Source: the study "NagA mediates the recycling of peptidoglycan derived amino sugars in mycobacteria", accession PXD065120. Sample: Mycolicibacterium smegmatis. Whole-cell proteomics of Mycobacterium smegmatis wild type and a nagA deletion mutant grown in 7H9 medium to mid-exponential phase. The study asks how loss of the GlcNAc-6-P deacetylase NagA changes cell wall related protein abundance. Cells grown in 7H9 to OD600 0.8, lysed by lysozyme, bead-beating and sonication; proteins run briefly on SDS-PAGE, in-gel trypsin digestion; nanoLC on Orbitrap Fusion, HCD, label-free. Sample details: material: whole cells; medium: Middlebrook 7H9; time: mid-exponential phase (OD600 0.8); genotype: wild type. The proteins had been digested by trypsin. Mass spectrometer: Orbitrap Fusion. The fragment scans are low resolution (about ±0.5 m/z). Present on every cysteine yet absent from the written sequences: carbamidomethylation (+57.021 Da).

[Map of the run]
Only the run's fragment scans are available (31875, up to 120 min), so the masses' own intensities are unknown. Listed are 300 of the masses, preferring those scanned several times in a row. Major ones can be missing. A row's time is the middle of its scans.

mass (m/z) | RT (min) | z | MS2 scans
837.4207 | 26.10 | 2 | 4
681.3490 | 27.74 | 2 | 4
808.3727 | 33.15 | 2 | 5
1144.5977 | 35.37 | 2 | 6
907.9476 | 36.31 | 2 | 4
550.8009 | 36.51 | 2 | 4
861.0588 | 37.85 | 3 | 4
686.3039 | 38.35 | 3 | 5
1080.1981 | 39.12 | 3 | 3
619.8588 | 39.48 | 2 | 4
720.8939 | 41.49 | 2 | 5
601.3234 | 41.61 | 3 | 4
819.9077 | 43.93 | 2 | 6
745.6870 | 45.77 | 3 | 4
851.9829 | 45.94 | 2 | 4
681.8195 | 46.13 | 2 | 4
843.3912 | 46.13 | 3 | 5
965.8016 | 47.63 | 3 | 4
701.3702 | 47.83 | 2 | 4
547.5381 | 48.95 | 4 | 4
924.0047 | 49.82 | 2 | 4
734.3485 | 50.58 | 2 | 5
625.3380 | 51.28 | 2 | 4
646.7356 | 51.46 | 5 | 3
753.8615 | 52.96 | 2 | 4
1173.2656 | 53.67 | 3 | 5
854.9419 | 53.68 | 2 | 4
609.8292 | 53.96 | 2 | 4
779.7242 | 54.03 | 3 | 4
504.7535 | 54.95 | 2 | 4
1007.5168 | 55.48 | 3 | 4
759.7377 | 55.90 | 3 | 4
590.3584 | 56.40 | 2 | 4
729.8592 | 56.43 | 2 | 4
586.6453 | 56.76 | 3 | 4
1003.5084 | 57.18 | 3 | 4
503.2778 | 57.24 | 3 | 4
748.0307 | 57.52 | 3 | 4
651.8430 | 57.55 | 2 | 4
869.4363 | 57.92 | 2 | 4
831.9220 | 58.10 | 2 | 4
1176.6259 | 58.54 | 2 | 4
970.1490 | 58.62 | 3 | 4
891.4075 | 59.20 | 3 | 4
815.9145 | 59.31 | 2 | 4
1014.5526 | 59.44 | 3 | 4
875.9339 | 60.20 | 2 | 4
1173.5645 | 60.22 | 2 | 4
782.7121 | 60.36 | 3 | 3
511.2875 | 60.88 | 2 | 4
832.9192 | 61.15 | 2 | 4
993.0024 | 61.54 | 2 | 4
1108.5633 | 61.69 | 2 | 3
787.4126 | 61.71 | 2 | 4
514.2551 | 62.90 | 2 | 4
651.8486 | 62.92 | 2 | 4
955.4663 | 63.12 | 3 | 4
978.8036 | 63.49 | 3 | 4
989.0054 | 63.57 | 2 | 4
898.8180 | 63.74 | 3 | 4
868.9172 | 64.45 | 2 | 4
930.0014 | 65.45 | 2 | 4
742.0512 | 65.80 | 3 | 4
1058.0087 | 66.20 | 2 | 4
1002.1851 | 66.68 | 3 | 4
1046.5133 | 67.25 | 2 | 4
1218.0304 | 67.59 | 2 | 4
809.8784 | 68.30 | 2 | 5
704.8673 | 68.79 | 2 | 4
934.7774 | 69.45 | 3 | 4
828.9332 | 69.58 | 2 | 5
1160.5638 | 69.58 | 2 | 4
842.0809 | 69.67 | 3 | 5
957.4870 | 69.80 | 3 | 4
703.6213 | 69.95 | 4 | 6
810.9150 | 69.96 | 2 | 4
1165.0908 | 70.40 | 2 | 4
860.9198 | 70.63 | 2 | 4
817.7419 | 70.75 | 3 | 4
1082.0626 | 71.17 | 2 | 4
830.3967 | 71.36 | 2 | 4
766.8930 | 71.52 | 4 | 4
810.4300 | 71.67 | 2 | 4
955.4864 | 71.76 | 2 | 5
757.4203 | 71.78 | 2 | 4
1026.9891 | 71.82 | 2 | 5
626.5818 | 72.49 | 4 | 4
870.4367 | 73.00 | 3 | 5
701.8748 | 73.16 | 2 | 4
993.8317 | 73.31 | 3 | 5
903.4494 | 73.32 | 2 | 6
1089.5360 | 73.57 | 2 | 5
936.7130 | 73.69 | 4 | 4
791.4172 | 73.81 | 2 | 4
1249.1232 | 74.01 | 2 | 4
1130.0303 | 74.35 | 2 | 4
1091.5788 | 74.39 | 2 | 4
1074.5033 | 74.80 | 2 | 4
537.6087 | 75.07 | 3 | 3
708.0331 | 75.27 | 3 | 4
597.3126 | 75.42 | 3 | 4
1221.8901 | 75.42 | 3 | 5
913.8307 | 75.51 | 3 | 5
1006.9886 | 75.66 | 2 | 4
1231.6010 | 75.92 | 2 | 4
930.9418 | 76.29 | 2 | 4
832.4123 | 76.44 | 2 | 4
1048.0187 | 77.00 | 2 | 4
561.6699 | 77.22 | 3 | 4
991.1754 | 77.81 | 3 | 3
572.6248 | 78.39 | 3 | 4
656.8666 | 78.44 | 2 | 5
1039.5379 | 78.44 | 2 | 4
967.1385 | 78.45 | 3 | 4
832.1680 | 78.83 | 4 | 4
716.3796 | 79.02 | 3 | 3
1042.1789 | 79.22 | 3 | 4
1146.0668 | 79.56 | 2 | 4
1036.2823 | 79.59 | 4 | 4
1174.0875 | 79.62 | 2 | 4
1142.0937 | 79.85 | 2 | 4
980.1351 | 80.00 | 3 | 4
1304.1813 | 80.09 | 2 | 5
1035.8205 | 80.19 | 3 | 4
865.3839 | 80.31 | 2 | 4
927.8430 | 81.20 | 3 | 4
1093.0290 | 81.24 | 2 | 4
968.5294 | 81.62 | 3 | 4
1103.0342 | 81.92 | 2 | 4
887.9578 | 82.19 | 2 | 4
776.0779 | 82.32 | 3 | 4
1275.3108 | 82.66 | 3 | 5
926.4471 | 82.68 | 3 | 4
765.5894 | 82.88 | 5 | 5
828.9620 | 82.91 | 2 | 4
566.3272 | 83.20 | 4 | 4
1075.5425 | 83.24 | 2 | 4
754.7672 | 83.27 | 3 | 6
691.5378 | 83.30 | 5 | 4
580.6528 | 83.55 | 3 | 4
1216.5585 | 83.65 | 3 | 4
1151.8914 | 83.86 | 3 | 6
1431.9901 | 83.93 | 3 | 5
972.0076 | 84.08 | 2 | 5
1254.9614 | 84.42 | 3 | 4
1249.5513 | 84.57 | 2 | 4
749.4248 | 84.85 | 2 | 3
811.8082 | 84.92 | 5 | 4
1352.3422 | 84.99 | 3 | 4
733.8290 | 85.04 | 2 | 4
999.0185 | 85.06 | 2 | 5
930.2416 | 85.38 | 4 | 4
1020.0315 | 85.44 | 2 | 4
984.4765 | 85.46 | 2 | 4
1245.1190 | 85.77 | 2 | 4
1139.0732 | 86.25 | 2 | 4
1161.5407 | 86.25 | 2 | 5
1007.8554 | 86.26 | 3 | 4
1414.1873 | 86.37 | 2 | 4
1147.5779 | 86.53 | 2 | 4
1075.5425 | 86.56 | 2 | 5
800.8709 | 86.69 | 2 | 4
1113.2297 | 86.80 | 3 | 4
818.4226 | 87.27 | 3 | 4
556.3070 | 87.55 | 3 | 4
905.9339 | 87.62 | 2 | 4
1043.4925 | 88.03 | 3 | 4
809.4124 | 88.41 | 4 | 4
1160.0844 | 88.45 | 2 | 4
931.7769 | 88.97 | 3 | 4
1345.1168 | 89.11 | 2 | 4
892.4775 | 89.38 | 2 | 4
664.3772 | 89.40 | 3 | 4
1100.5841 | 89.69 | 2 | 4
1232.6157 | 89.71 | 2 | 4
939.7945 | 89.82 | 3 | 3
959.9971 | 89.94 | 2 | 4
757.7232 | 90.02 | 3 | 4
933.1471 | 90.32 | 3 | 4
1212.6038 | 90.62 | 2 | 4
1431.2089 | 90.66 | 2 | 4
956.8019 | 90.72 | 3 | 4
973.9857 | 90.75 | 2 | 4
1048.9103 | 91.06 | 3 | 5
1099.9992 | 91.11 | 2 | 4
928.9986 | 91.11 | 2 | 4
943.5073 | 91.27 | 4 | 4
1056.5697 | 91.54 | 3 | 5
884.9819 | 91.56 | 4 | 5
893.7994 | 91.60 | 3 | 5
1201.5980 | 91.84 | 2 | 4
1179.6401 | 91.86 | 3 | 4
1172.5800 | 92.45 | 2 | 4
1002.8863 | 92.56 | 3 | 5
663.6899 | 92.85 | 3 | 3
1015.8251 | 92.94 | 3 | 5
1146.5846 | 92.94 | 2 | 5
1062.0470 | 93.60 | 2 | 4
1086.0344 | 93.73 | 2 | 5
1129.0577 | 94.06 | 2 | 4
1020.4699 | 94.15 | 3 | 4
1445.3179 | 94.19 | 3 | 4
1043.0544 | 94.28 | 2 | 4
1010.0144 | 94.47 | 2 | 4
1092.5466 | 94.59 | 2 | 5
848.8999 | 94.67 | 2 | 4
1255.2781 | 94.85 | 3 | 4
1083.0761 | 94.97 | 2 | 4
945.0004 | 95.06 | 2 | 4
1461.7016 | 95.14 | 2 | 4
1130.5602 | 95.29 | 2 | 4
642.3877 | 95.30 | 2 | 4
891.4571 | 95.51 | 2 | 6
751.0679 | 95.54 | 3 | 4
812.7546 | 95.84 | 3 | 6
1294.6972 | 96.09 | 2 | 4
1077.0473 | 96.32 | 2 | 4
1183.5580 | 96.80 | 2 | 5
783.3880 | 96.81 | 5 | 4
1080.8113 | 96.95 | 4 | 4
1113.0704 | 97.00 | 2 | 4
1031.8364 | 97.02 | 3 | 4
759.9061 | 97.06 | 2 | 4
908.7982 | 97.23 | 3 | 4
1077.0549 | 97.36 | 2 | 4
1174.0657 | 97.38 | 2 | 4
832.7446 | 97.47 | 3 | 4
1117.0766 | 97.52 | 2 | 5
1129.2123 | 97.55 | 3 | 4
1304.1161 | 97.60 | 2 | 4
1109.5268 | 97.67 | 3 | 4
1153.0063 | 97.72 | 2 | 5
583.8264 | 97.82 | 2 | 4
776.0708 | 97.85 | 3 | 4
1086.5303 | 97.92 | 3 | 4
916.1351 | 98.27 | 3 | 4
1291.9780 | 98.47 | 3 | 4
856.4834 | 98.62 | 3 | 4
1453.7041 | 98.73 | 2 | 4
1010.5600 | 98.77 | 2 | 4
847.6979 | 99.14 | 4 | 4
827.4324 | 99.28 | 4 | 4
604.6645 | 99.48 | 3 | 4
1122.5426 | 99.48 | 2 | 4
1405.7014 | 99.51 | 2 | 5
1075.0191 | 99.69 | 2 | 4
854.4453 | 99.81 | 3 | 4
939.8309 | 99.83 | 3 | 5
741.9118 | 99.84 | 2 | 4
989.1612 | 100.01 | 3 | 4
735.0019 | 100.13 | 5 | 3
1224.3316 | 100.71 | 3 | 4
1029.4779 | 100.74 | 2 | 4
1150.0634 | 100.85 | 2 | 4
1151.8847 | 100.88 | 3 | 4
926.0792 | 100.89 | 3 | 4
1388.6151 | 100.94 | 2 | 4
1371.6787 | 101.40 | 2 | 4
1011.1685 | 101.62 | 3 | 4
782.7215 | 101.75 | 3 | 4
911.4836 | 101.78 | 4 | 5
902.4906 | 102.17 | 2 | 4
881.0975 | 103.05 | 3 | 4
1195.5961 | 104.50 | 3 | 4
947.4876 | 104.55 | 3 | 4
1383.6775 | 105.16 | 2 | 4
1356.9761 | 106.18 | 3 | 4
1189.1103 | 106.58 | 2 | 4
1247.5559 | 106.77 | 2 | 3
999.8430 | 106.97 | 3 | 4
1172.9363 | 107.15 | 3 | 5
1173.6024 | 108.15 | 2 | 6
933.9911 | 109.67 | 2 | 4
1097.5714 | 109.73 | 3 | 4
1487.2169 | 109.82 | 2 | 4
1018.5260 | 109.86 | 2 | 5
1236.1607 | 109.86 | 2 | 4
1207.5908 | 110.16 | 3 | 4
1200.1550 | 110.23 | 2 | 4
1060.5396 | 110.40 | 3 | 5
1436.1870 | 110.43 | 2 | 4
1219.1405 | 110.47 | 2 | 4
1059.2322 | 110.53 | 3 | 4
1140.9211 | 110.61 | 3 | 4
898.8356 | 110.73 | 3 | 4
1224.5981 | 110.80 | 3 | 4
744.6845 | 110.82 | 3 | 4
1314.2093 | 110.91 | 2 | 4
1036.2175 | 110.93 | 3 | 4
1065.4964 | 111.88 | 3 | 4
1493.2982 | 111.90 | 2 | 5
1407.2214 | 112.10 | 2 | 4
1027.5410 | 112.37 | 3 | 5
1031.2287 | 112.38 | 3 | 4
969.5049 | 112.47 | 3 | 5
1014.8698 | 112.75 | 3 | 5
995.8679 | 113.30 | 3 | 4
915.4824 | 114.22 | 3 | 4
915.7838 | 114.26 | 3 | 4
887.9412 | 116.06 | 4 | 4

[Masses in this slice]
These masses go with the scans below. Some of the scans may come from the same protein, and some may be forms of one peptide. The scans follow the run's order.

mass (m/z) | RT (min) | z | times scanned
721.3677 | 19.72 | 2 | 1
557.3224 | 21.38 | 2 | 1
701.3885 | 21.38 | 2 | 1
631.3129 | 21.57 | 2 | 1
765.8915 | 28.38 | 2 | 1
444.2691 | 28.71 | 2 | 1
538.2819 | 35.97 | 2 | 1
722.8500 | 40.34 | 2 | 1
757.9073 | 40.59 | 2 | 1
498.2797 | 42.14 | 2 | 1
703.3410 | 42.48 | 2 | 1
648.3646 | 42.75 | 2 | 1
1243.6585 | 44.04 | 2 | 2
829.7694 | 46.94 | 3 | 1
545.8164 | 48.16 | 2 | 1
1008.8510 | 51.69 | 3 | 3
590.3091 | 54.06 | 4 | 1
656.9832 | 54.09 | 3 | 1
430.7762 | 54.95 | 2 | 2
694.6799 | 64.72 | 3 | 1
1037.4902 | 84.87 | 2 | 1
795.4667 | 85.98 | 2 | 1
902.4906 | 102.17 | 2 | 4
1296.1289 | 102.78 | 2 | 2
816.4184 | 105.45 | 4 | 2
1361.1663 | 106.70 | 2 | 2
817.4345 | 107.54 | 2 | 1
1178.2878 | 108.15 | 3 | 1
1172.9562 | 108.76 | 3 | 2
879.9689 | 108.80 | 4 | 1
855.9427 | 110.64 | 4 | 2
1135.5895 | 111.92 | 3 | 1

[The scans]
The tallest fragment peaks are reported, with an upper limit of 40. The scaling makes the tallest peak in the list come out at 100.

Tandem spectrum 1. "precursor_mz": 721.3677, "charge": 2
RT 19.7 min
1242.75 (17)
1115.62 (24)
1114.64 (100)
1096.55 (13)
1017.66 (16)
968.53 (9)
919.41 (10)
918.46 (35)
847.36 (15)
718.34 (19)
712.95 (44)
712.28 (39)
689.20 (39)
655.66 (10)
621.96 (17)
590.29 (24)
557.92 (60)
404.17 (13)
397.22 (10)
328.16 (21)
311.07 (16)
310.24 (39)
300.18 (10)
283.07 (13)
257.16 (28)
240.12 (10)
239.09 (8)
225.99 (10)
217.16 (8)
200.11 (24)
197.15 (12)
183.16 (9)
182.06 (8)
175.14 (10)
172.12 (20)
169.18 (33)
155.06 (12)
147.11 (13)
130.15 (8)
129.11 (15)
Match: QAGAPVAEKGEAGEK
Probability correct: 99%
Peak annotations: y11 1114.64, y11 2+ 557.92, b4-H2O 310.24, precursor-H2O 2+ 712.28, y9 918.46, b3 257.16, y6 590.29, b2 200.11, y11 iso1 1115.62, b4 328.16, a2 172.12, y7 718.34, y13 2+ 621.96, y13 1242.75, y10 1017.66, y8 847.36, y1-H2O 129.11, y1 147.11, y11-H2O 1096.55, y4 404.17, a5 397.22, a4 300.18, b3-NH3 240.12, y9 iso1 919.41, b2-NH3 183.16, b2-H2O 182.06, b3-H2O 239.09

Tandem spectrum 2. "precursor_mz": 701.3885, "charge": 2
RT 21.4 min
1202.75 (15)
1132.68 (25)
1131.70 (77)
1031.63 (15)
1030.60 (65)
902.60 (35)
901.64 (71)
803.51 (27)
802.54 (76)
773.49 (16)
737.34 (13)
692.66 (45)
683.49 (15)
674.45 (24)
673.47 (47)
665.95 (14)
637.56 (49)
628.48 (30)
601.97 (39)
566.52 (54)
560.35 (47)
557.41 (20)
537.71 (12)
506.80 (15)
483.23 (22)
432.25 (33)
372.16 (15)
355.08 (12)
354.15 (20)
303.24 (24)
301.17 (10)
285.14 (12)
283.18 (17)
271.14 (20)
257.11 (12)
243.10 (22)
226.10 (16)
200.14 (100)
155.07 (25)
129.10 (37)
Match: AGAATEVELKERK
Probability correct: 99%
Peak annotations: b3 200.14, y9 1131.70, y6 802.54, y7 901.64, y8 1030.60, y9 2+ 566.52, y11 2+ 637.56, y4 560.35, y5 673.47, precursor-H2O 2+ 692.66, y10 2+ 601.97, b2 129.10, y7 iso1 902.60, y3 432.25, b12 2+ or y11-H2O 2+ 628.48, y6 iso1 803.51, y9 iso1 1132.68, y5 iso1 674.45, y2 303.24, b6-H2O 483.23, a4 243.10, b4 271.14, y9-H2O 2+ 557.41, b5-H2O 354.15, y10 1202.75, y8-H2O 2+ 506.80, y8 iso1 1031.63, b5 372.16, y12 2+ 665.95, y2-H2O 285.14

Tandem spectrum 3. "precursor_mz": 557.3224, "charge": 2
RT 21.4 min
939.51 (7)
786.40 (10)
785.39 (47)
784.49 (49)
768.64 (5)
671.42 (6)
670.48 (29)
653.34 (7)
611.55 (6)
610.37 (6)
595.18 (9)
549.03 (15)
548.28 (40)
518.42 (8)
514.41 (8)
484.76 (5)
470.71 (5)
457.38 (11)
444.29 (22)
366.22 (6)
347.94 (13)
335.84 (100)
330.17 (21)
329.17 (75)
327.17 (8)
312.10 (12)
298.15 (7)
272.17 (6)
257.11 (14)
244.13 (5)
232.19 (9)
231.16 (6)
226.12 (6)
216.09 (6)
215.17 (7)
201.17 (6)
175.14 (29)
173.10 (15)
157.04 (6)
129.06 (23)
Match: SIKDPELRR
Probability correct: 99%
Peak annotations: y5 2+ or b6 2+ 335.84, b3 329.17, precursor-H2O 2+ 548.28, y1 175.14, y5 or b6 670.48, y3 or b4 444.29, a2 173.10, b3-NH3 312.10, y7 2+ 457.38, b8 939.51, b2 201.17, y1-H2O 157.04

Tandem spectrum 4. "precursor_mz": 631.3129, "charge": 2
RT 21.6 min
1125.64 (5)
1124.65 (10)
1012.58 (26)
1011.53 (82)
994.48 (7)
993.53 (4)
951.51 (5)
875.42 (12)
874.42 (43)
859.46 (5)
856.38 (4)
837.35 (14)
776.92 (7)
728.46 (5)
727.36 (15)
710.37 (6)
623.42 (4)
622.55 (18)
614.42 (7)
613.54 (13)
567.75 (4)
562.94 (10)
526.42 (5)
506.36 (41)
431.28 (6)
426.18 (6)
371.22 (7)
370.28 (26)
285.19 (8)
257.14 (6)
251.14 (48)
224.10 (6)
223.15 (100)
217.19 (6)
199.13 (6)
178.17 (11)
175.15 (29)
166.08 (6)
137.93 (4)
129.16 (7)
Match: HIHFNSHVDR
Probability correct: 99%
Peak annotations: a2 223.15, y8 1011.53, b2 251.14, y7 874.42, y8 2+ 506.36, y1 175.15, y8 iso1 1012.58, b3-H2O 370.28, precursor-H2O 2+ 622.55, y6 727.36, y7 iso1 875.42, y9 2+ 562.94, y9 1124.65, y8-NH3 994.48, y6-NH3 710.37, y4 526.42, y6 iso1 728.46, y9 iso1 1125.64, y8-H2O 993.53

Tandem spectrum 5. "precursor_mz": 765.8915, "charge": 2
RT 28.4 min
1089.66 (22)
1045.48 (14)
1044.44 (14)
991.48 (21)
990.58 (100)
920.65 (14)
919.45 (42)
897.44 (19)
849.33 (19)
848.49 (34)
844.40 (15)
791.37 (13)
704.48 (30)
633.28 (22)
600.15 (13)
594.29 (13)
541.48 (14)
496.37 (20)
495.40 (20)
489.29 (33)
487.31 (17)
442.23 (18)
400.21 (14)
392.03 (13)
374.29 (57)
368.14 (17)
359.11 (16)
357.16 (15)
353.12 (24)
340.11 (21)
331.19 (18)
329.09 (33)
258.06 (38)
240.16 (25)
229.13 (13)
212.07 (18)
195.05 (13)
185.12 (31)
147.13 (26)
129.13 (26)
Match: LAEQVAAGSAGSN[+0.9840]GAVK
Probability correct: 98%
Peak annotations: y12 990.58, y4 374.29, y11 919.45, y10 848.49, y5 489.29, b2 185.12, y8 704.48, y1 147.13, y1-H2O 129.13, y7 633.28, y13 1089.66, y12 iso1 991.48, y10 iso1 849.33, b4 442.23, y4-NH3 357.16, y2-NH3 229.13, y9 791.37, b6-H2O 594.29

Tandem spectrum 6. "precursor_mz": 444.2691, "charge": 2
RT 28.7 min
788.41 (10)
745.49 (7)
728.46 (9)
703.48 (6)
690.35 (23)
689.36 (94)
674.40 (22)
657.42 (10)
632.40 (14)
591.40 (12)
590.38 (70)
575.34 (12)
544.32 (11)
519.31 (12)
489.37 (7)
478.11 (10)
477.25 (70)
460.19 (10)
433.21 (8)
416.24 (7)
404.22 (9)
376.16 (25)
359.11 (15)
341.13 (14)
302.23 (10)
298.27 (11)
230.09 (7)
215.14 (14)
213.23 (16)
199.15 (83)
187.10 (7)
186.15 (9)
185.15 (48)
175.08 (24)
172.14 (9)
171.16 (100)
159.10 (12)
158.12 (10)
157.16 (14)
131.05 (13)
Match: VVVLTGSGR
Probability correct: 99%
Peak annotations: a2 171.16, y7 689.36, b2 199.15, y5 477.25, y6 590.38, y4 376.16, y1 175.08, y7 iso1 690.35, y4-NH3 359.11, y2-NH3 215.14, y1-H2O 157.16, y6 iso1 591.40, b3 298.27, y8 788.41, y5 iso1 478.11, y5-NH3 460.19, y5-H2O 2+ 230.09

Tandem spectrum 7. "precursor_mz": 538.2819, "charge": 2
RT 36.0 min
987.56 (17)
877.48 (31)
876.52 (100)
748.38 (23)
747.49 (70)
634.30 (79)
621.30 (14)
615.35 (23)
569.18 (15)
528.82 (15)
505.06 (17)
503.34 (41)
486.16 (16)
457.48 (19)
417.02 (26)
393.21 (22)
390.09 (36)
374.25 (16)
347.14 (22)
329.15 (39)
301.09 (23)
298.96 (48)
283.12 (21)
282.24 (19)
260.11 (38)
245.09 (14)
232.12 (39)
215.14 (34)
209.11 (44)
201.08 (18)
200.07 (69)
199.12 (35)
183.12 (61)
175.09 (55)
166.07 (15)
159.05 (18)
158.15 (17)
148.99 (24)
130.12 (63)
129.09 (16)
Match: AQELMLTNR
Probability correct: 99%
Peak annotations: y7 876.52, y5 634.30, y6 747.49, b2 200.07, b2-NH3 183.12, y1 175.09, y4 503.34, b3 329.15, y3 390.09, y7 iso1 877.48, y6 iso1 748.38, a3 301.09, y8-NH3 987.56, y1-NH3 158.15, y6 2+ 374.25, y4-NH3 486.16

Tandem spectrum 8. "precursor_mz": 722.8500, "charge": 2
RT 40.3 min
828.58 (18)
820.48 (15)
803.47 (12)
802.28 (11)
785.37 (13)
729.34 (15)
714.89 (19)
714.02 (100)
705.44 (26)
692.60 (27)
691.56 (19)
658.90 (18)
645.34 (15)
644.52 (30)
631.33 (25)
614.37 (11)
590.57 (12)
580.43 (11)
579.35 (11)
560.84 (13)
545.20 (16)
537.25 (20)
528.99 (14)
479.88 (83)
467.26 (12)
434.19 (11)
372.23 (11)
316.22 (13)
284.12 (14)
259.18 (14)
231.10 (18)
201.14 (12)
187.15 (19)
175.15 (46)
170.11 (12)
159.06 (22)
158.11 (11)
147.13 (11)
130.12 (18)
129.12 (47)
Match: GAGGEDLVDRWNR
Probability correct: 90%
Peak annotations: precursor-H2O 2+ 714.02, y7 2+ 479.88, b2 129.12, y1 175.15, y4 631.33, Imm-W 159.06, y11 2+ 658.90, y5-NH3 729.34, a3 or y1-NH3 158.11, b5 372.23, y4-NH3 614.37

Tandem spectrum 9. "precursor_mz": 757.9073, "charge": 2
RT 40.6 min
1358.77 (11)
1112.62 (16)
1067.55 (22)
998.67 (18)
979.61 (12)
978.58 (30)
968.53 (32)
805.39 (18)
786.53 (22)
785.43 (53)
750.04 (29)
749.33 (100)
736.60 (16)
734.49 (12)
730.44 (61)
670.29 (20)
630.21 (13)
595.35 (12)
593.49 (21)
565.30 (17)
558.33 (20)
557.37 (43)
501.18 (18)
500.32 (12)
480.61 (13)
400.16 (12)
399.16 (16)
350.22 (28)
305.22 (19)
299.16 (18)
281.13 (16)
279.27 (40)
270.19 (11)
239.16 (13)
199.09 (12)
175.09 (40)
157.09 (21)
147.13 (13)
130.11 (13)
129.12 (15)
Match: RVFPAVDVNPSGTR
Probability correct: 99%
Peak annotations: precursor-H2O 2+ 749.33, y7 730.44, b7 785.43, y1 175.09, b7 iso1 786.53, y1-H2O 157.09, b6 670.29, b9 998.67, y11 1112.62, a1 129.12, b2-NH3 239.16, b4 500.32, y13 1358.77

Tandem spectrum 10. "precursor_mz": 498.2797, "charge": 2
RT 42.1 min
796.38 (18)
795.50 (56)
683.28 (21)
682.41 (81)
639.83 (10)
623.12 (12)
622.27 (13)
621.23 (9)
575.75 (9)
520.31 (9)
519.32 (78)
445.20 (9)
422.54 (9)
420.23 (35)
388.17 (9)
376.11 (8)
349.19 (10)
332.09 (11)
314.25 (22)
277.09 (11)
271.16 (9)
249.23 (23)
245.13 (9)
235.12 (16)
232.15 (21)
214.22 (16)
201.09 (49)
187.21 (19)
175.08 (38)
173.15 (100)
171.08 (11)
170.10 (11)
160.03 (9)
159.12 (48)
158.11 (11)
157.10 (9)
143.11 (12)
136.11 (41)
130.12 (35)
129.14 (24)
Match: SLLYVASSR
Probability correct: 99%
Peak annotations: a2 173.15, y6 682.41, y5 519.32, y7 795.50, b2 201.09, Imm-Y 136.11, y1 175.08, y4 420.23, b3 314.25, y6 iso1 683.28, y7 iso1 796.38, y1-NH3 158.11, y3 349.19, y1-H2O 157.10, y5 iso1 520.31, y2-NH3 245.13

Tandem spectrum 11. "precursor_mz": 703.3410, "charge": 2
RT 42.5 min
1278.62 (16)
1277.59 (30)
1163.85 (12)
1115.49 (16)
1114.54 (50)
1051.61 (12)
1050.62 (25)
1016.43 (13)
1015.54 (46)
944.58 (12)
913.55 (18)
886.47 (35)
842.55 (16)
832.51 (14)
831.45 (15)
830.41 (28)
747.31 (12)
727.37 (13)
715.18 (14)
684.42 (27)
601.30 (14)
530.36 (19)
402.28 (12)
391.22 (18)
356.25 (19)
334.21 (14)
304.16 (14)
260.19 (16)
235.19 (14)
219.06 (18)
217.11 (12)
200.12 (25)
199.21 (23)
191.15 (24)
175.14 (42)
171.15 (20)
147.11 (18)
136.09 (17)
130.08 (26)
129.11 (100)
Match: KYVESDFSGAFR
Probability correct: 99%
Peak annotations: y10 1114.54, y9 1015.54, y1 175.14, y8 886.47, y11 1277.59, y6 684.42, b3 391.22, Imm-Y 136.09, y10 iso1 1115.49, y11 iso1 1278.62, y2-H2O 304.16, y9 iso1 1016.43

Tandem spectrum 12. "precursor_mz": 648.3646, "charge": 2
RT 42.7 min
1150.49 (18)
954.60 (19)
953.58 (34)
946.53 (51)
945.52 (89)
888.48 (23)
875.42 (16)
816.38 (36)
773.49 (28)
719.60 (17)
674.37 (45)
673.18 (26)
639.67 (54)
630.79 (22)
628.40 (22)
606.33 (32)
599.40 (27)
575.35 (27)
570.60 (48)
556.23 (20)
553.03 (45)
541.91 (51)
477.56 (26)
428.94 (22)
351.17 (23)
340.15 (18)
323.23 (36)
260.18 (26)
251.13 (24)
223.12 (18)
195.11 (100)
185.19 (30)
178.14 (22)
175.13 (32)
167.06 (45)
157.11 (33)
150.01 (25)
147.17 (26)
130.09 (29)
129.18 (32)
Match: AIASPHLVAFNR
Probability correct: 99%
Peak annotations: precursor-H2O 2+ 639.67, b2-H2O 167.06, y8 953.58, a2 157.11, y5 606.33, y1 175.13, b2 185.19, y8 2+ 477.56, y7 2+ 428.94, y10 2+ 556.23, y8 iso1 954.60, y6 719.60

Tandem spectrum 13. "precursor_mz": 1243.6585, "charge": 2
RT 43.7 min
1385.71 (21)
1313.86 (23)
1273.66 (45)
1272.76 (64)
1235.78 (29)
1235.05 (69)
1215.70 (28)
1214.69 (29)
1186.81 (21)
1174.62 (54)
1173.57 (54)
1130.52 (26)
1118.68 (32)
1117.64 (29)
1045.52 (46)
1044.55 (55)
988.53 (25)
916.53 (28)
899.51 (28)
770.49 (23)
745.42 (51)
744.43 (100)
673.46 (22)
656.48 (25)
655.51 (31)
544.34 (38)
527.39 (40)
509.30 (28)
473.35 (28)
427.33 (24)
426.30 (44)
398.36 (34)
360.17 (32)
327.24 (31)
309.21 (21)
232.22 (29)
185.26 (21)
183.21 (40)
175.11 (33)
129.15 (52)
Match: KVVVTKDETTIVEGAGDAEAIQGR
Probability correct: 99%
Peak annotations: y7 744.43, precursor-H2O 2+ 1235.05, y13 1272.76, y11 1044.55, y12 1173.57, y7 iso1 745.42, y11 iso1 1045.52, y13 iso1 1273.66, b4 426.30, b5 527.39, y5 544.34, a4 398.36, y1 175.11, y3 360.17, b6 655.51, b3 327.24, y2 232.22, b11 1214.69, y9 916.53, b8 899.51, y4 473.35, b5-H2O 509.30, y22 2+ 1130.52, b7 770.49, b12 1313.86, y6 673.46, a11 1186.81, y14 1385.71, b3-H2O 309.21

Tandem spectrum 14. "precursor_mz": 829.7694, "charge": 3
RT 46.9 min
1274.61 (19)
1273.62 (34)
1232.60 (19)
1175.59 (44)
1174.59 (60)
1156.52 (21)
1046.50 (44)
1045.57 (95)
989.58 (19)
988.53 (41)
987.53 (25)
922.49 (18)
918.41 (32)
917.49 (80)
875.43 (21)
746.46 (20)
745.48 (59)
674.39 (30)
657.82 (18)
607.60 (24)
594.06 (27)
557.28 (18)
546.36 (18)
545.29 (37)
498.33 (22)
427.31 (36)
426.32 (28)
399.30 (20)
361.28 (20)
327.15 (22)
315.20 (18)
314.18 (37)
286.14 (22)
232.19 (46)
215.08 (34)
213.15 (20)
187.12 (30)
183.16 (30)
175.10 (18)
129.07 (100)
Relative to scan 13, the neutral mass is about 0.98 Da heavier. Recurring here: scan 13's b3, b4, y1 and y2.
Match: KVVVTKDETTIVEGAGDAEAIQ[+0.9840]GR
Probability correct: 99%
Peak annotations: y11 1045.57, y9 917.49, y12 1174.59, y7 745.48, y2 232.19, y12 iso1 1175.59, y11 iso1 1046.50, y10 988.53, y5 545.29, y13 1273.62, y9 iso1 918.41, y6 674.39, b4 426.32, b3 327.15, y12-H2O 1156.52, y7 iso1 746.46, y3 361.28, y10 iso1 989.58, y13 iso1 1274.61, y1 175.10, b12 2+ 657.82

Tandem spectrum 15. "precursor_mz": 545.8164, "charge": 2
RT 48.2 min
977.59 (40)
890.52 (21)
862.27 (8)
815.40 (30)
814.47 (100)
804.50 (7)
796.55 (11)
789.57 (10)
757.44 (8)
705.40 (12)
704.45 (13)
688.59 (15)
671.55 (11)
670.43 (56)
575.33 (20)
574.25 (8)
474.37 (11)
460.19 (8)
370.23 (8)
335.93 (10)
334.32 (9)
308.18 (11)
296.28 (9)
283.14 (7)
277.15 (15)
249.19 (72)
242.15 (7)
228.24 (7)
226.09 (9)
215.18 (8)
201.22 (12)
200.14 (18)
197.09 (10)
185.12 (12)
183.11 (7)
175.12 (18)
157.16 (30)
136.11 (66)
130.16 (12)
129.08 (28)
Match: IYGSPVVLSR
Probability correct: 99%
Peak annotations: y8 814.47, a2 249.19, Imm-Y 136.11, y6 670.43, y9 977.59, y1-H2O 157.16, y8 iso1 815.40, y1 175.12, b2 277.15, y8-H2O 796.55, y6 iso1 671.55, y4 474.37, y6 2+ 335.93, b3 334.32, y7-H2O 2+ 370.23, y7 757.44

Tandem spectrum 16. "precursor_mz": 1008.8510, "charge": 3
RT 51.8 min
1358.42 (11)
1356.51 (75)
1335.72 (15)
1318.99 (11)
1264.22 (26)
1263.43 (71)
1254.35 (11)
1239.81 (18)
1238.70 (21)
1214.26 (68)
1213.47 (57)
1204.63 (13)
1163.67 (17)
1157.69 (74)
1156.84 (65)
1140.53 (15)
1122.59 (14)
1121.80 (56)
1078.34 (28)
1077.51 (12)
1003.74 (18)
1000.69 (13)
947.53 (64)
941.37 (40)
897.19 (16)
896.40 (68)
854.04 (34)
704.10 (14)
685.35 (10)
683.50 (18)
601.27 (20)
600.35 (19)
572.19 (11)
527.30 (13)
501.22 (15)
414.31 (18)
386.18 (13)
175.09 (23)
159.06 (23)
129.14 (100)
Match: SVKGEVIASTFDRPPSDHTQAAELAIER
Probability correct: 90%
Peak annotations: y16 2+ 896.40, y21 2+ 1156.84, y22 2+ 1213.47, a2 159.06, y1 175.09, y11 1238.70, y5 601.27, b6 600.35, y11 iso1 1239.81, y12-H2O 1335.72, b5 501.22, y9 1000.69, y19 2+ or b20 2+ 1077.51, y18 3+ or a7 685.35

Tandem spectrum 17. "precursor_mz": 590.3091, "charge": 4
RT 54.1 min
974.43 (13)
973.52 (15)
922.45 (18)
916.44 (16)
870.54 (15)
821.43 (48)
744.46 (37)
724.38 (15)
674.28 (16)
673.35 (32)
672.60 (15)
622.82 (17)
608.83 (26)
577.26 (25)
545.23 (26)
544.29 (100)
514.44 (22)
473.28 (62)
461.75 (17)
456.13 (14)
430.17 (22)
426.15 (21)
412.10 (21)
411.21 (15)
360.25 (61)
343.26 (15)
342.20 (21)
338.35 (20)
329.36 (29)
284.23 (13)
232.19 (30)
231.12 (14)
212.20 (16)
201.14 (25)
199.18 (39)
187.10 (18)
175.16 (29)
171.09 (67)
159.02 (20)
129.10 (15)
Against scan 13, this peptide measures about 128.10 Da lighter. Recurring here: that scan's y1, y2, y3, y4, y5, y6, y7 and y9. Shifted by that mass: scan 13's b3 to 199.18 (b2 here).
Match: VVVTKDETTIVEGAGDAEAIQGR
Probability correct: 99%
Peak annotations: y5 544.29, a2 171.09, y4 473.28, y3 360.25, b2 199.18, y7 744.46, y6 673.35, y2 232.19, y1 175.16, y5 iso1 545.23, y3-H2O 342.20, y6 iso1 674.28, y9 916.44, b9 973.52

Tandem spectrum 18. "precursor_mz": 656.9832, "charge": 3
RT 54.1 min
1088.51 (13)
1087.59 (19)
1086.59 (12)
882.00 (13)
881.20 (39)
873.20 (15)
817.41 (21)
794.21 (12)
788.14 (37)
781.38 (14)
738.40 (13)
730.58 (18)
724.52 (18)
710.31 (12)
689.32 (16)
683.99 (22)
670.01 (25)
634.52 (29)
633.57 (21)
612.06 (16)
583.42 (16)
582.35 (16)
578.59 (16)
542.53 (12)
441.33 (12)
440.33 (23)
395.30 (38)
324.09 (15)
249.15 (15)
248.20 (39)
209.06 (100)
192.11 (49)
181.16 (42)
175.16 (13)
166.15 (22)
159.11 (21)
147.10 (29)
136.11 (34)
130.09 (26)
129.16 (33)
Match: AHWDDEELRWHVFTK
Probability correct: 99%
Peak annotations: b2 209.06, a2 181.16, y2 248.20, y13 2+ 881.20, y3 395.30, y12 2+ or b12 2+ 788.14, y1-H2O 129.16, y1 147.10, b10 2+ 670.01, y6 817.41, y14 3+ 633.57, Imm-W 159.11, y11 2+ 730.58, b11 2+ 738.40, y8 1086.59

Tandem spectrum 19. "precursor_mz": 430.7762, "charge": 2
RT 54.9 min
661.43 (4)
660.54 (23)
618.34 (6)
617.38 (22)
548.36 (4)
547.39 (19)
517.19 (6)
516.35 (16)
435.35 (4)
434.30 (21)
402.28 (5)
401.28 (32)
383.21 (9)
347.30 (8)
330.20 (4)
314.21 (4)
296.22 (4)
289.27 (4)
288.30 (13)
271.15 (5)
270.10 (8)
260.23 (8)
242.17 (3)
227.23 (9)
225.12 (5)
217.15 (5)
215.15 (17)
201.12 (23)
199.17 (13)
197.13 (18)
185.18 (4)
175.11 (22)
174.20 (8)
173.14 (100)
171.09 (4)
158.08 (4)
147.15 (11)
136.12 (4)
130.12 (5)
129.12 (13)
Match: SLLLSSLK
Probability correct: 99%
Peak annotations: a2 173.14, b2 201.12, y6 660.54, y4 434.30, y5 547.39, y1-H2O 129.12, y1 147.15, y3 347.30, y2 260.23, y6 iso1 661.43, b3-H2O 296.22, y5 iso1 548.36, y3-NH3 330.20, y4 iso1 435.35, b3 314.21, y2-H2O 242.17

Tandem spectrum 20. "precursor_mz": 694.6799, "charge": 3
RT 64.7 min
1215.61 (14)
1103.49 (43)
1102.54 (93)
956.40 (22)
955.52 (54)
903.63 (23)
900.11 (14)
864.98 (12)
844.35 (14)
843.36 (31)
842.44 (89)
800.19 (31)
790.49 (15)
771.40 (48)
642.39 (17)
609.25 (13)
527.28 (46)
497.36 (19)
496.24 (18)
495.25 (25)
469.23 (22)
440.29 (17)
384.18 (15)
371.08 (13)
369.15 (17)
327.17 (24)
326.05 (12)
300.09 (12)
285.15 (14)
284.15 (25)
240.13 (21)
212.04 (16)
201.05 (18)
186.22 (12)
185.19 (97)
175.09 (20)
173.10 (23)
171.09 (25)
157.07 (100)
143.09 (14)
Match: ALVAEGPNDLFIAEDSHQR
Probability correct: 99%
Peak annotations: y1-H2O or a2 157.07, b2 185.19, y9 1102.54, y7 842.44, y8 955.52, y6 771.40, y4 527.28, y9 iso1 1103.49, y14 2+ 800.19, y7 iso1 843.36, b3 284.15, y8 iso1 956.40, y1 175.09, y3 440.29, y5 642.39, y10 1215.61, y16 2+ 900.11

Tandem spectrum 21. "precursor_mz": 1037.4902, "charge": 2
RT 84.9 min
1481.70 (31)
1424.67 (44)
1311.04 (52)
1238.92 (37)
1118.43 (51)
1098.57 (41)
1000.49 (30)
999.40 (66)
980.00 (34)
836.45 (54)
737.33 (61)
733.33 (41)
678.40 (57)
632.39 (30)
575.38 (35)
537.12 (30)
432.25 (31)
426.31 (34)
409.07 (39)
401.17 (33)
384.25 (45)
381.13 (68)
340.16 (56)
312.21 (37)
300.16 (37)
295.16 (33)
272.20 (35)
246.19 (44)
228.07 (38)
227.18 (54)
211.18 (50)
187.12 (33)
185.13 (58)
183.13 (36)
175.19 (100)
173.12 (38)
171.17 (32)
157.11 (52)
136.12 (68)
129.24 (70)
Match: TSGYLAGPNDVYVSMNMVR
Probability correct: 99%
Peak annotations: y1 175.19, Imm-Y 136.12, a4 381.13, y8 999.40, y6 737.33, y7 836.45, y1-H2O 157.11, y12 1424.67, b3 246.19, y9 1098.57, b4 409.07, b6-H2O 575.38, b2-H2O 171.17, y13 1481.70, y8 iso1 1000.49, y5-H2O or b7-H2O 632.39

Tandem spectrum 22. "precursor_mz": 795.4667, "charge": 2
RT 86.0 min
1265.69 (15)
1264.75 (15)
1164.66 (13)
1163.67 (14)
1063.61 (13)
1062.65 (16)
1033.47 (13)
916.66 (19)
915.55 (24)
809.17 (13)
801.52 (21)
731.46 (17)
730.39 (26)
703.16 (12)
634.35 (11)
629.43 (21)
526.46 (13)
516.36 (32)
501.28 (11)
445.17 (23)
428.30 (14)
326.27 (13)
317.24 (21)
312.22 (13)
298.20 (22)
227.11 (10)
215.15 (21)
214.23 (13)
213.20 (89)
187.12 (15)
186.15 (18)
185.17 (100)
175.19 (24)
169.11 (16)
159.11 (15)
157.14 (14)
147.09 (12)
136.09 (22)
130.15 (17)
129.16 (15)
Match: IVLTTFNATLAQGLK
Probability correct: 99%
Peak annotations: a2 185.17, b2 213.20, y5 516.36, y7 730.39, y9 915.55, y4 445.17, a3 298.20, y6 629.43, y3 317.24, y8 801.52, y1-NH3 130.15, y10 1062.65, y1-H2O 129.16, y12 1264.75, y12 iso1 1265.69, y11 1163.67, y4-NH3 428.30, y10 iso1 1063.61, b3 326.27, y11 iso1 1164.66, y1 147.09

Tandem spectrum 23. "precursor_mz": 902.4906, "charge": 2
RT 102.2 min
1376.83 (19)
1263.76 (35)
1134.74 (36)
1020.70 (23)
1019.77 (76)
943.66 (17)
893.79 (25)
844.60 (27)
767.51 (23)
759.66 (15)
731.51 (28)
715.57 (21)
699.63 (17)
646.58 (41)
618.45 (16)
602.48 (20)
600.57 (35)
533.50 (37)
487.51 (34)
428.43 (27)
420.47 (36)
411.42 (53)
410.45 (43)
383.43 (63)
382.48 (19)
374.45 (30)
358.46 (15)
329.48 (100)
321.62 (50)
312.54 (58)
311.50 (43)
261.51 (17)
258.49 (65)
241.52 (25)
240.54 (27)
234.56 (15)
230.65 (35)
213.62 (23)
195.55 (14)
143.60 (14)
Match: QEAVLEDPYILLVSSK
Probability correct: 99%
Peak annotations: b3 329.48, y9 1019.77, b2 258.49, b4-NH3 411.42, y3 321.62, b4-H2O 410.45, y6 646.58, y5 533.50, y10 1134.74, y4 420.47, y11 1263.76, b4 428.43, precursor-H2O 2+ 893.79, y9 iso1 1020.70, b7-H2O 767.51, y12 1376.83, y2 234.56, y7 759.66

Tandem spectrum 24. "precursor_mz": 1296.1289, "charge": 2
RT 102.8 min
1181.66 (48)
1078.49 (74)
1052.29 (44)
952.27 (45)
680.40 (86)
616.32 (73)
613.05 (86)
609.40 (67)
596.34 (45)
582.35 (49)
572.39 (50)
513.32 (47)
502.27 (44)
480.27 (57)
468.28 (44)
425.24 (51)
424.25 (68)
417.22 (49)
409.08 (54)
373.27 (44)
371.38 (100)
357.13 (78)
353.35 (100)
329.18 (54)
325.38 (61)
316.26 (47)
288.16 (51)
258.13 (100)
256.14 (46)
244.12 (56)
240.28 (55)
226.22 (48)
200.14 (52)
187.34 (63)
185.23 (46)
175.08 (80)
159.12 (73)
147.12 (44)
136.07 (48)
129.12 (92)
Match: EQIAATAGISAGDQSIGDLIAEAM[+15.9949]DK
Probability correct: 90%
Peak annotations: b2 258.13, b3 371.38, y1-H2O 129.12, y6 680.40, y10 1078.49, b4-H2O 424.25, y5 609.40, y4 480.27, y3 409.08, b5 513.32, b6-H2O 596.34, y1 147.12

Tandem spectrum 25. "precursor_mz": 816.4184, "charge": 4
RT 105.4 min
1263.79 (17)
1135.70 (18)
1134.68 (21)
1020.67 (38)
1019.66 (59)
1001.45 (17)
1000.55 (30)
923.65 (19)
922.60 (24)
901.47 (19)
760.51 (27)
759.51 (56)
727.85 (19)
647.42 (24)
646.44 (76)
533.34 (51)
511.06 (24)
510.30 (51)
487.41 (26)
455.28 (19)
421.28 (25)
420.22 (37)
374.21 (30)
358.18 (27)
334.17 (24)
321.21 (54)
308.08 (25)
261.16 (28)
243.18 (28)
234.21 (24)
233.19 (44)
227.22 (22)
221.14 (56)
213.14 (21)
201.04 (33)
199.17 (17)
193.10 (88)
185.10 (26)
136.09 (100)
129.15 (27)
Against scan 23, this peptide measures about 1458.68 Da heavier. Recurring here: that scan's y3, y4, y5, y6, y7, y9, y10 and y11.
Match: GYISGYFVTDAERQEAVLEDPYILLVSSK
Probability correct: 90%
Peak annotations: Imm-Y 136.09, a2 193.10, y6 646.44, y9 1019.66, b2 221.14, y7 759.51, y3 321.21, y9 2+ 510.30, y5 533.34, y9 iso1 1020.67, y4 420.22, b18 2+ 1000.55, y7 iso1 760.51, y1-H2O 129.15, y2 234.21, b3 334.17, y8 922.60, y6 iso1 647.42, y10 1134.68, y10 iso1 1135.70, y11 1263.79

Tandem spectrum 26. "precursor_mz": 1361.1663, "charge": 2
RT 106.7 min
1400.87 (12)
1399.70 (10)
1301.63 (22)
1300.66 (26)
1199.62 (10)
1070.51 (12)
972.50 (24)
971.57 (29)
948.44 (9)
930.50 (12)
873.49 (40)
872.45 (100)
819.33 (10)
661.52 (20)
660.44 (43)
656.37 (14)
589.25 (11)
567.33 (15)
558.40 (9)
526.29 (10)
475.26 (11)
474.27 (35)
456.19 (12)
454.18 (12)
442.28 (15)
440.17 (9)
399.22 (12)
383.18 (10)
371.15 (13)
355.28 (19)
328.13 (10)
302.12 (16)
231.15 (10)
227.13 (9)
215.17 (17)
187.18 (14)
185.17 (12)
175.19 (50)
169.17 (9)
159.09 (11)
Match: TLSATEAYEWGLVTEVVPDADLADR
Probability correct: 99%
Peak annotations: y8 872.45, y1 175.19, y6 660.44, y8 iso1 873.49, y4 or b5 474.27, y9 971.57, y12 1300.66, y12 iso1 1301.63, y6 iso1 661.52, b4-H2O 355.28, b2 215.17, b3 302.12, b7-H2O 656.37, a2 187.18, b5-H2O or y4-H2O 456.19, y10 1070.51, y5 589.25, Imm-W 159.09, b8-H2O 819.33, y11 1199.62, y13 1399.70, b9-H2O 948.44

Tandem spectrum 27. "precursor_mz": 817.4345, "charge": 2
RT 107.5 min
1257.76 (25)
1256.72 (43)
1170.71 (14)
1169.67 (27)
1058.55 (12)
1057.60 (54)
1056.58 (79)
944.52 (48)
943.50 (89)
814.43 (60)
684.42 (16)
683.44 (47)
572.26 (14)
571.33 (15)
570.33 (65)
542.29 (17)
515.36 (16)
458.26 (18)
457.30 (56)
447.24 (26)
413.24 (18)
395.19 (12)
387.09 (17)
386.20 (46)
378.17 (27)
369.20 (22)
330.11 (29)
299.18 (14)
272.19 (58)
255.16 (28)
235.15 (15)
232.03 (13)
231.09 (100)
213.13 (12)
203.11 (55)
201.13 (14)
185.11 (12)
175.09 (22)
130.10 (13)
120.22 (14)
Match: TEFSLLEMLIANPR
Probability correct: 99%
Peak annotations: b2 231.09, y8 943.50, y9 1056.58, y5 570.33, y7 814.43, y2 272.19, y4 457.30, a2 203.11, y9 iso1 1057.60, y8 iso1 944.52, y6 683.44, y3 386.20, y11 1256.72, y2-NH3 255.16, y10 1169.67, b3 378.17, b4-H2O 447.24, y11 iso1 1257.76, y3-NH3 369.20, y1 175.09, y4 iso1 458.26, y3 iso1 387.09, y6 iso1 684.42, y5 iso1 571.33, Imm-F 120.22, y10 iso1 1170.71, b2-H2O 213.13

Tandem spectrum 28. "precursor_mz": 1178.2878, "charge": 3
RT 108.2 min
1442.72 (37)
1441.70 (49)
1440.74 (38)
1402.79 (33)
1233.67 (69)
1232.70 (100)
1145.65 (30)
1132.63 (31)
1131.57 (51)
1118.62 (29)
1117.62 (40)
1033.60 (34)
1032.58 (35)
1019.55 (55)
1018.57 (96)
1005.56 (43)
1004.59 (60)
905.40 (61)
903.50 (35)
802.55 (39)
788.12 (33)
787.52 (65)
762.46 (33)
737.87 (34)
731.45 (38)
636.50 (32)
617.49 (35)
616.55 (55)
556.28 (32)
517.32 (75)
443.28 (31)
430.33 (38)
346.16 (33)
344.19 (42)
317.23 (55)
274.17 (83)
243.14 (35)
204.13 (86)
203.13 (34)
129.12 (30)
Match: KAM[+15.9949]LQDMAILTGGQVISEEVGLSLETADVSLLGK
Probability correct: 60%
Lower-ranked matches: KAMLQDM[+15.9949]AILTGGQVISEEVGLSLETADVSLLGK, probability 35%
Peak annotations (first sequence): y12 or b11 1232.70, b9 1018.57, y2 204.13, y5 517.32, b15 2+ 787.52, b8 905.40, y3 317.23, y6 616.55, b9 iso1 1019.55, b10 1131.57, y8 802.55, y7 731.45, y4 430.33, y10 1032.58, y9 903.50, b14 2+ 737.87, y14 1402.79, b10 iso1 1132.63, b4-NH3 443.28, y1-H2O 129.12, y11 1145.65

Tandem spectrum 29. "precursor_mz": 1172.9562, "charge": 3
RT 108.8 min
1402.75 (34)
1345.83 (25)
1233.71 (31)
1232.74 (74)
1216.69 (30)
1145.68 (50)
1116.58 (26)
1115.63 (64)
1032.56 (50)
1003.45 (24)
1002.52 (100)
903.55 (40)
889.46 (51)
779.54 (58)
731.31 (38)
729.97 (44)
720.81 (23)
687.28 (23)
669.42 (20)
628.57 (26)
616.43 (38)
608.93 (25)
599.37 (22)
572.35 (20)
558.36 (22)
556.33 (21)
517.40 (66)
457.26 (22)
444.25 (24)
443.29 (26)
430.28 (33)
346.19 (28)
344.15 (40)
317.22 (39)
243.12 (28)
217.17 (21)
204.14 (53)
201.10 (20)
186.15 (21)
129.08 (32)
Match: KAMLQDMAILTGGQVISEEVGLSLETADVSLLGK
Probability correct: 99%
Peak annotations: b9 1002.52, y12 1232.74, y5 517.40, b10 1115.63, b15 2+ 779.54, y2 204.14, b8 889.46, y10 1032.56, y11 1145.68, b14 2+ 729.97, b6 2+ 344.15, y9 903.55, y3 317.22, y6 616.43, y7 731.31, y14 1402.75, y4 430.28, y1-H2O 129.08, y12 iso1 1233.71, b11 1216.69, b12-H2O 2+ 628.57, b10 iso1 1116.58, b11 2+ 608.93, y13 1345.83, b9 iso1 1003.45, b6 687.28, b10 2+ 558.36, y6-NH3 599.37, y2-H2O 186.15, b5 572.35, b6-H2O 669.42

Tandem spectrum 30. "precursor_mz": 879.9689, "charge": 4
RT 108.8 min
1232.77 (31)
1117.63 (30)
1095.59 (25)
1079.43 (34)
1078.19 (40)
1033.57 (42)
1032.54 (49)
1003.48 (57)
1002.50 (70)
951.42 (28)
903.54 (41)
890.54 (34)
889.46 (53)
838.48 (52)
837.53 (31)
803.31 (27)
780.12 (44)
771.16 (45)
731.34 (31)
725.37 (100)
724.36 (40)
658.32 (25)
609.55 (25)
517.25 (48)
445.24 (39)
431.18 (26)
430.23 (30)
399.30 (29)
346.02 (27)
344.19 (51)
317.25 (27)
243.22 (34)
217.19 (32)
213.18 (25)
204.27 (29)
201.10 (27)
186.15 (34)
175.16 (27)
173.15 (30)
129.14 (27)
Same neutral mass as scan 29, at another charge and at about the same time. Recurring here: scan 29's y2, y3, y4, y5, y7, y9, y10 and y12.
Match: KAMLQDMAILTGGQVISEEVGLSLETADVSLLGK
Probability correct: 90%
Peak annotations: b9 1002.50, b9 iso1 1003.48, b8 889.46, b6 2+ 344.19, y10 1032.54, y5 517.25, y9 903.54, b8 2+ 445.24, y2-H2O 186.15, b8 iso1 890.54, y12 1232.77, y7 731.34, y4 430.23, y2 204.27, y1-H2O 129.14, y3 317.25

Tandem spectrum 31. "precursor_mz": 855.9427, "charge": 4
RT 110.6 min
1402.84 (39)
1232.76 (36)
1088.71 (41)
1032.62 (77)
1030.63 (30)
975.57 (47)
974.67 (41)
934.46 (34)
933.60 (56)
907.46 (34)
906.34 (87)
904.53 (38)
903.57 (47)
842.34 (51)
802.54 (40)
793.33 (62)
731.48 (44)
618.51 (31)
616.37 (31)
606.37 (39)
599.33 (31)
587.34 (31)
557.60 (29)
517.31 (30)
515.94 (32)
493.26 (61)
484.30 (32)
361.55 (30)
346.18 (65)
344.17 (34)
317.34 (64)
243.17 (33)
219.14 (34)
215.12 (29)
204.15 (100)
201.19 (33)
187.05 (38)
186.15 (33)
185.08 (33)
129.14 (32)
Relative to scan 30, this peptide measures about 96.10 Da lighter. Recurring here: that scan's y2, y3, y5, y7, y9, y10 and y12. Shifted by that mass: scan 30's b8 to 793.33 (b7 here), b9 to 906.34 (b8 here).
Match: AM[+15.9949]LQDM[+15.9949]AILTGGQVISEEVGLSLETADVSLLGK
Probability correct: 90%
Peak annotations: y2 204.15, b8 906.34, y10 1032.62, y3 317.34, b7 793.33, y9 903.57, y7 731.48, y8 802.54, y14 1402.84, y12 1232.76, b2 219.14, b8 iso1 907.46, y2-H2O 186.15, y1-H2O 129.14, y6 616.37, y5 517.31

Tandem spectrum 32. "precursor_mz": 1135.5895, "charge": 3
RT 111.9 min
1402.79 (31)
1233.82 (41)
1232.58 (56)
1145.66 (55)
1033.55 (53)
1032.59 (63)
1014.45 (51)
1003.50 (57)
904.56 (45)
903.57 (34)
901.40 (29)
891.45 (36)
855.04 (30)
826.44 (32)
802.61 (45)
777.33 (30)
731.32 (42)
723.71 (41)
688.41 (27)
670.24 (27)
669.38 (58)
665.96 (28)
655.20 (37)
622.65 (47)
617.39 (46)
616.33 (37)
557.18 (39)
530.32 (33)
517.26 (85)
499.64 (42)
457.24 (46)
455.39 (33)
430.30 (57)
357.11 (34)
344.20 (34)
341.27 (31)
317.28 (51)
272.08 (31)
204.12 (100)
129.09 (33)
Compared with scan 31, this peptide measures about 16.00 Da lighter. The peaks in common include scan 31's y5, y6, y7, y8, y9, y10, y12 and y14. Moved by the same mass: that scan's b7 to 777.33.
Match: AMLQDM[+15.9949]AILTGGQVISEEVGLSLETADVSLLGK
Probability correct: 55%
Lower-ranked matches: AM[+15.9949]LQDMAILTGGQVISEEVGLSLETADVSLLGK, probability 35%
Peak annotations (first sequence): y2 204.12, y5 517.26, y10 1032.59, y4 430.30, b9 1003.50, y12 1232.58, y11 1145.66, y10 iso1 1033.55, y3 317.28, y8 802.61, y7 731.32, y6 616.33, y9 903.57, y1-H2O 129.09, y14 1402.79, b7 777.33, b6-H2O 688.41

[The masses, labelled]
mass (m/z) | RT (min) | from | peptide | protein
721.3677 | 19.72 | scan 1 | QAGAPVAEKGEAGEK | rho
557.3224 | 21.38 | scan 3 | SIKDPELRR | Monooxygenase (A0QR91)
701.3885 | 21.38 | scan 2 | AGAATEVELKERK | groEL2
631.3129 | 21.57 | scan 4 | HIHFNSHVDR | Monooxygenase (A0QR91)
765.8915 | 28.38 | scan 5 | LAEQVAAGSAGSN[+0.9840]GAVK | Enoyl-CoA hydratase/isomerase (A0R088)
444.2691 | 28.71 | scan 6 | VVVLTGSGR | Enoyl-CoA hydratase/isomerase (A0R088)
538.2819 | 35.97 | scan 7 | AQELMLTNR | Enoyl-CoA hydratase/isomerase (A0R088)
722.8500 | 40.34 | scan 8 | GAGGEDLVDRWNR | Monooxygenase (A0QR91)
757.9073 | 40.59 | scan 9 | RVFPAVDVNPSGTR | rho
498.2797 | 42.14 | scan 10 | SLLYVASSR | DNA 3'-5' helicase (A0QRV8)
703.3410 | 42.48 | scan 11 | KYVESDFSGAFR | DNA 3'-5' helicase (A0QRV8)
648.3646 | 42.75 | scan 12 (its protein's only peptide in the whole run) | AIASPHLVAFNR | Transcriptional regulator IclR (I7FFB9) (rests on one peptide)
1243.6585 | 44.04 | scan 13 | KVVVTKDETTIVEGAGDAEAIQGR | groEL2
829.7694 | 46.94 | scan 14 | KVVVTKDETTIVEGAGDAEAIQ[+0.9840]GR | groEL2
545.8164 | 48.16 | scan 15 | IYGSPVVLSR | DNA 3'-5' helicase (A0QRV8)
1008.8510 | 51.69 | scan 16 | SVKGEVIASTFDRPPSDHTQAAELAIER | rho
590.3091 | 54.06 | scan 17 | VVVTKDETTIVEGAGDAEAIQGR | groEL2
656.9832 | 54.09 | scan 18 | AHWDDEELRWHVFTK | Monooxygenase (A0QR91)
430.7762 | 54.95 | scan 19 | SLLLSSLK | Enoyl-CoA hydratase/isomerase (A0R088)
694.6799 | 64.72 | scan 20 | ALVAEGPNDLFIAEDSHQR | DNA 3'-5' helicase (A0QRV8)
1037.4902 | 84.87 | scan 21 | TSGYLAGPNDVYVSMNMVR | rho
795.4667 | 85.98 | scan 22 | IVLTTFNATLAQGLK | DNA 3'-5' helicase (A0QRV8)
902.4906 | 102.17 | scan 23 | QEAVLEDPYILLVSSK | groEL2
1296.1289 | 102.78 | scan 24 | EQIAATAGISAGDQSIGDLIAEAM[+15.9949]DK | groEL2
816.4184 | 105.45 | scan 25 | GYISGYFVTDAERQEAVLEDPYILLVSSK | groEL2
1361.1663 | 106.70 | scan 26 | TLSATEAYEWGLVTEVVPDADLADR | Enoyl-CoA hydratase/isomerase (A0R088)
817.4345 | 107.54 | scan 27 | TEFSLLEMLIANPR | mprA
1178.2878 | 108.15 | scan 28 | KAM[+15.9949]LQDMAILTGGQVISEEVGLSLETADVSLLGK (site uncertain) | groEL2
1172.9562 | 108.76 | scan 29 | KAMLQDMAILTGGQVISEEVGLSLETADVSLLGK | groEL2
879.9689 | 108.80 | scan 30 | KAMLQDMAILTGGQVISEEVGLSLETADVSLLGK | groEL2
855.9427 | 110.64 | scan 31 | AM[+15.9949]LQDM[+15.9949]AILTGGQVISEEVGLSLETADVSLLGK | groEL2
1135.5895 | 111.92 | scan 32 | AMLQDM[+15.9949]AILTGGQVISEEVGLSLETADVSLLGK (site uncertain) | groEL2

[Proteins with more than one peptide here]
- Scans 1, 9, 16 and 21: 4 peptides of Transcription termination factor Rho (rho, I7G6F1). These scans cover residues 133-147, 322-340, 480-507 and 611-624 of its 685 residues.
- Scans 2, 13, 14, 17, 23, 24, 25, 28, 29, 30, 31 and 32: 8 peptides of Chaperonin GroEL 2 (groEL2, A0QQU5). These scans cover residues 141-166, 196-224, 284-317, 320-343 and 379-391 of its 541 residues.
- Scans 3, 4, 8 and 18: 4 peptides of Monooxygenase (MSMEG_1030, A0QR91). These scans cover residues 102-126, 273-281 and 356-368 of its 499 residues.
- Scans 5, 6, 7, 19 and 26: 5 peptides of Enoyl-CoA hydratase/isomerase (MSMEG_4299, A0R088). These scans cover residues 53-61, 161-194 and 198-222 of its 261 residues.
- Scans 10, 11, 15, 20 and 22: 5 peptides of DNA 3'-5' helicase (MSMEG_1255, A0QRV8). These scans cover residues 262-273, 302-316, 505-533 and 709-717 of its 737 residues.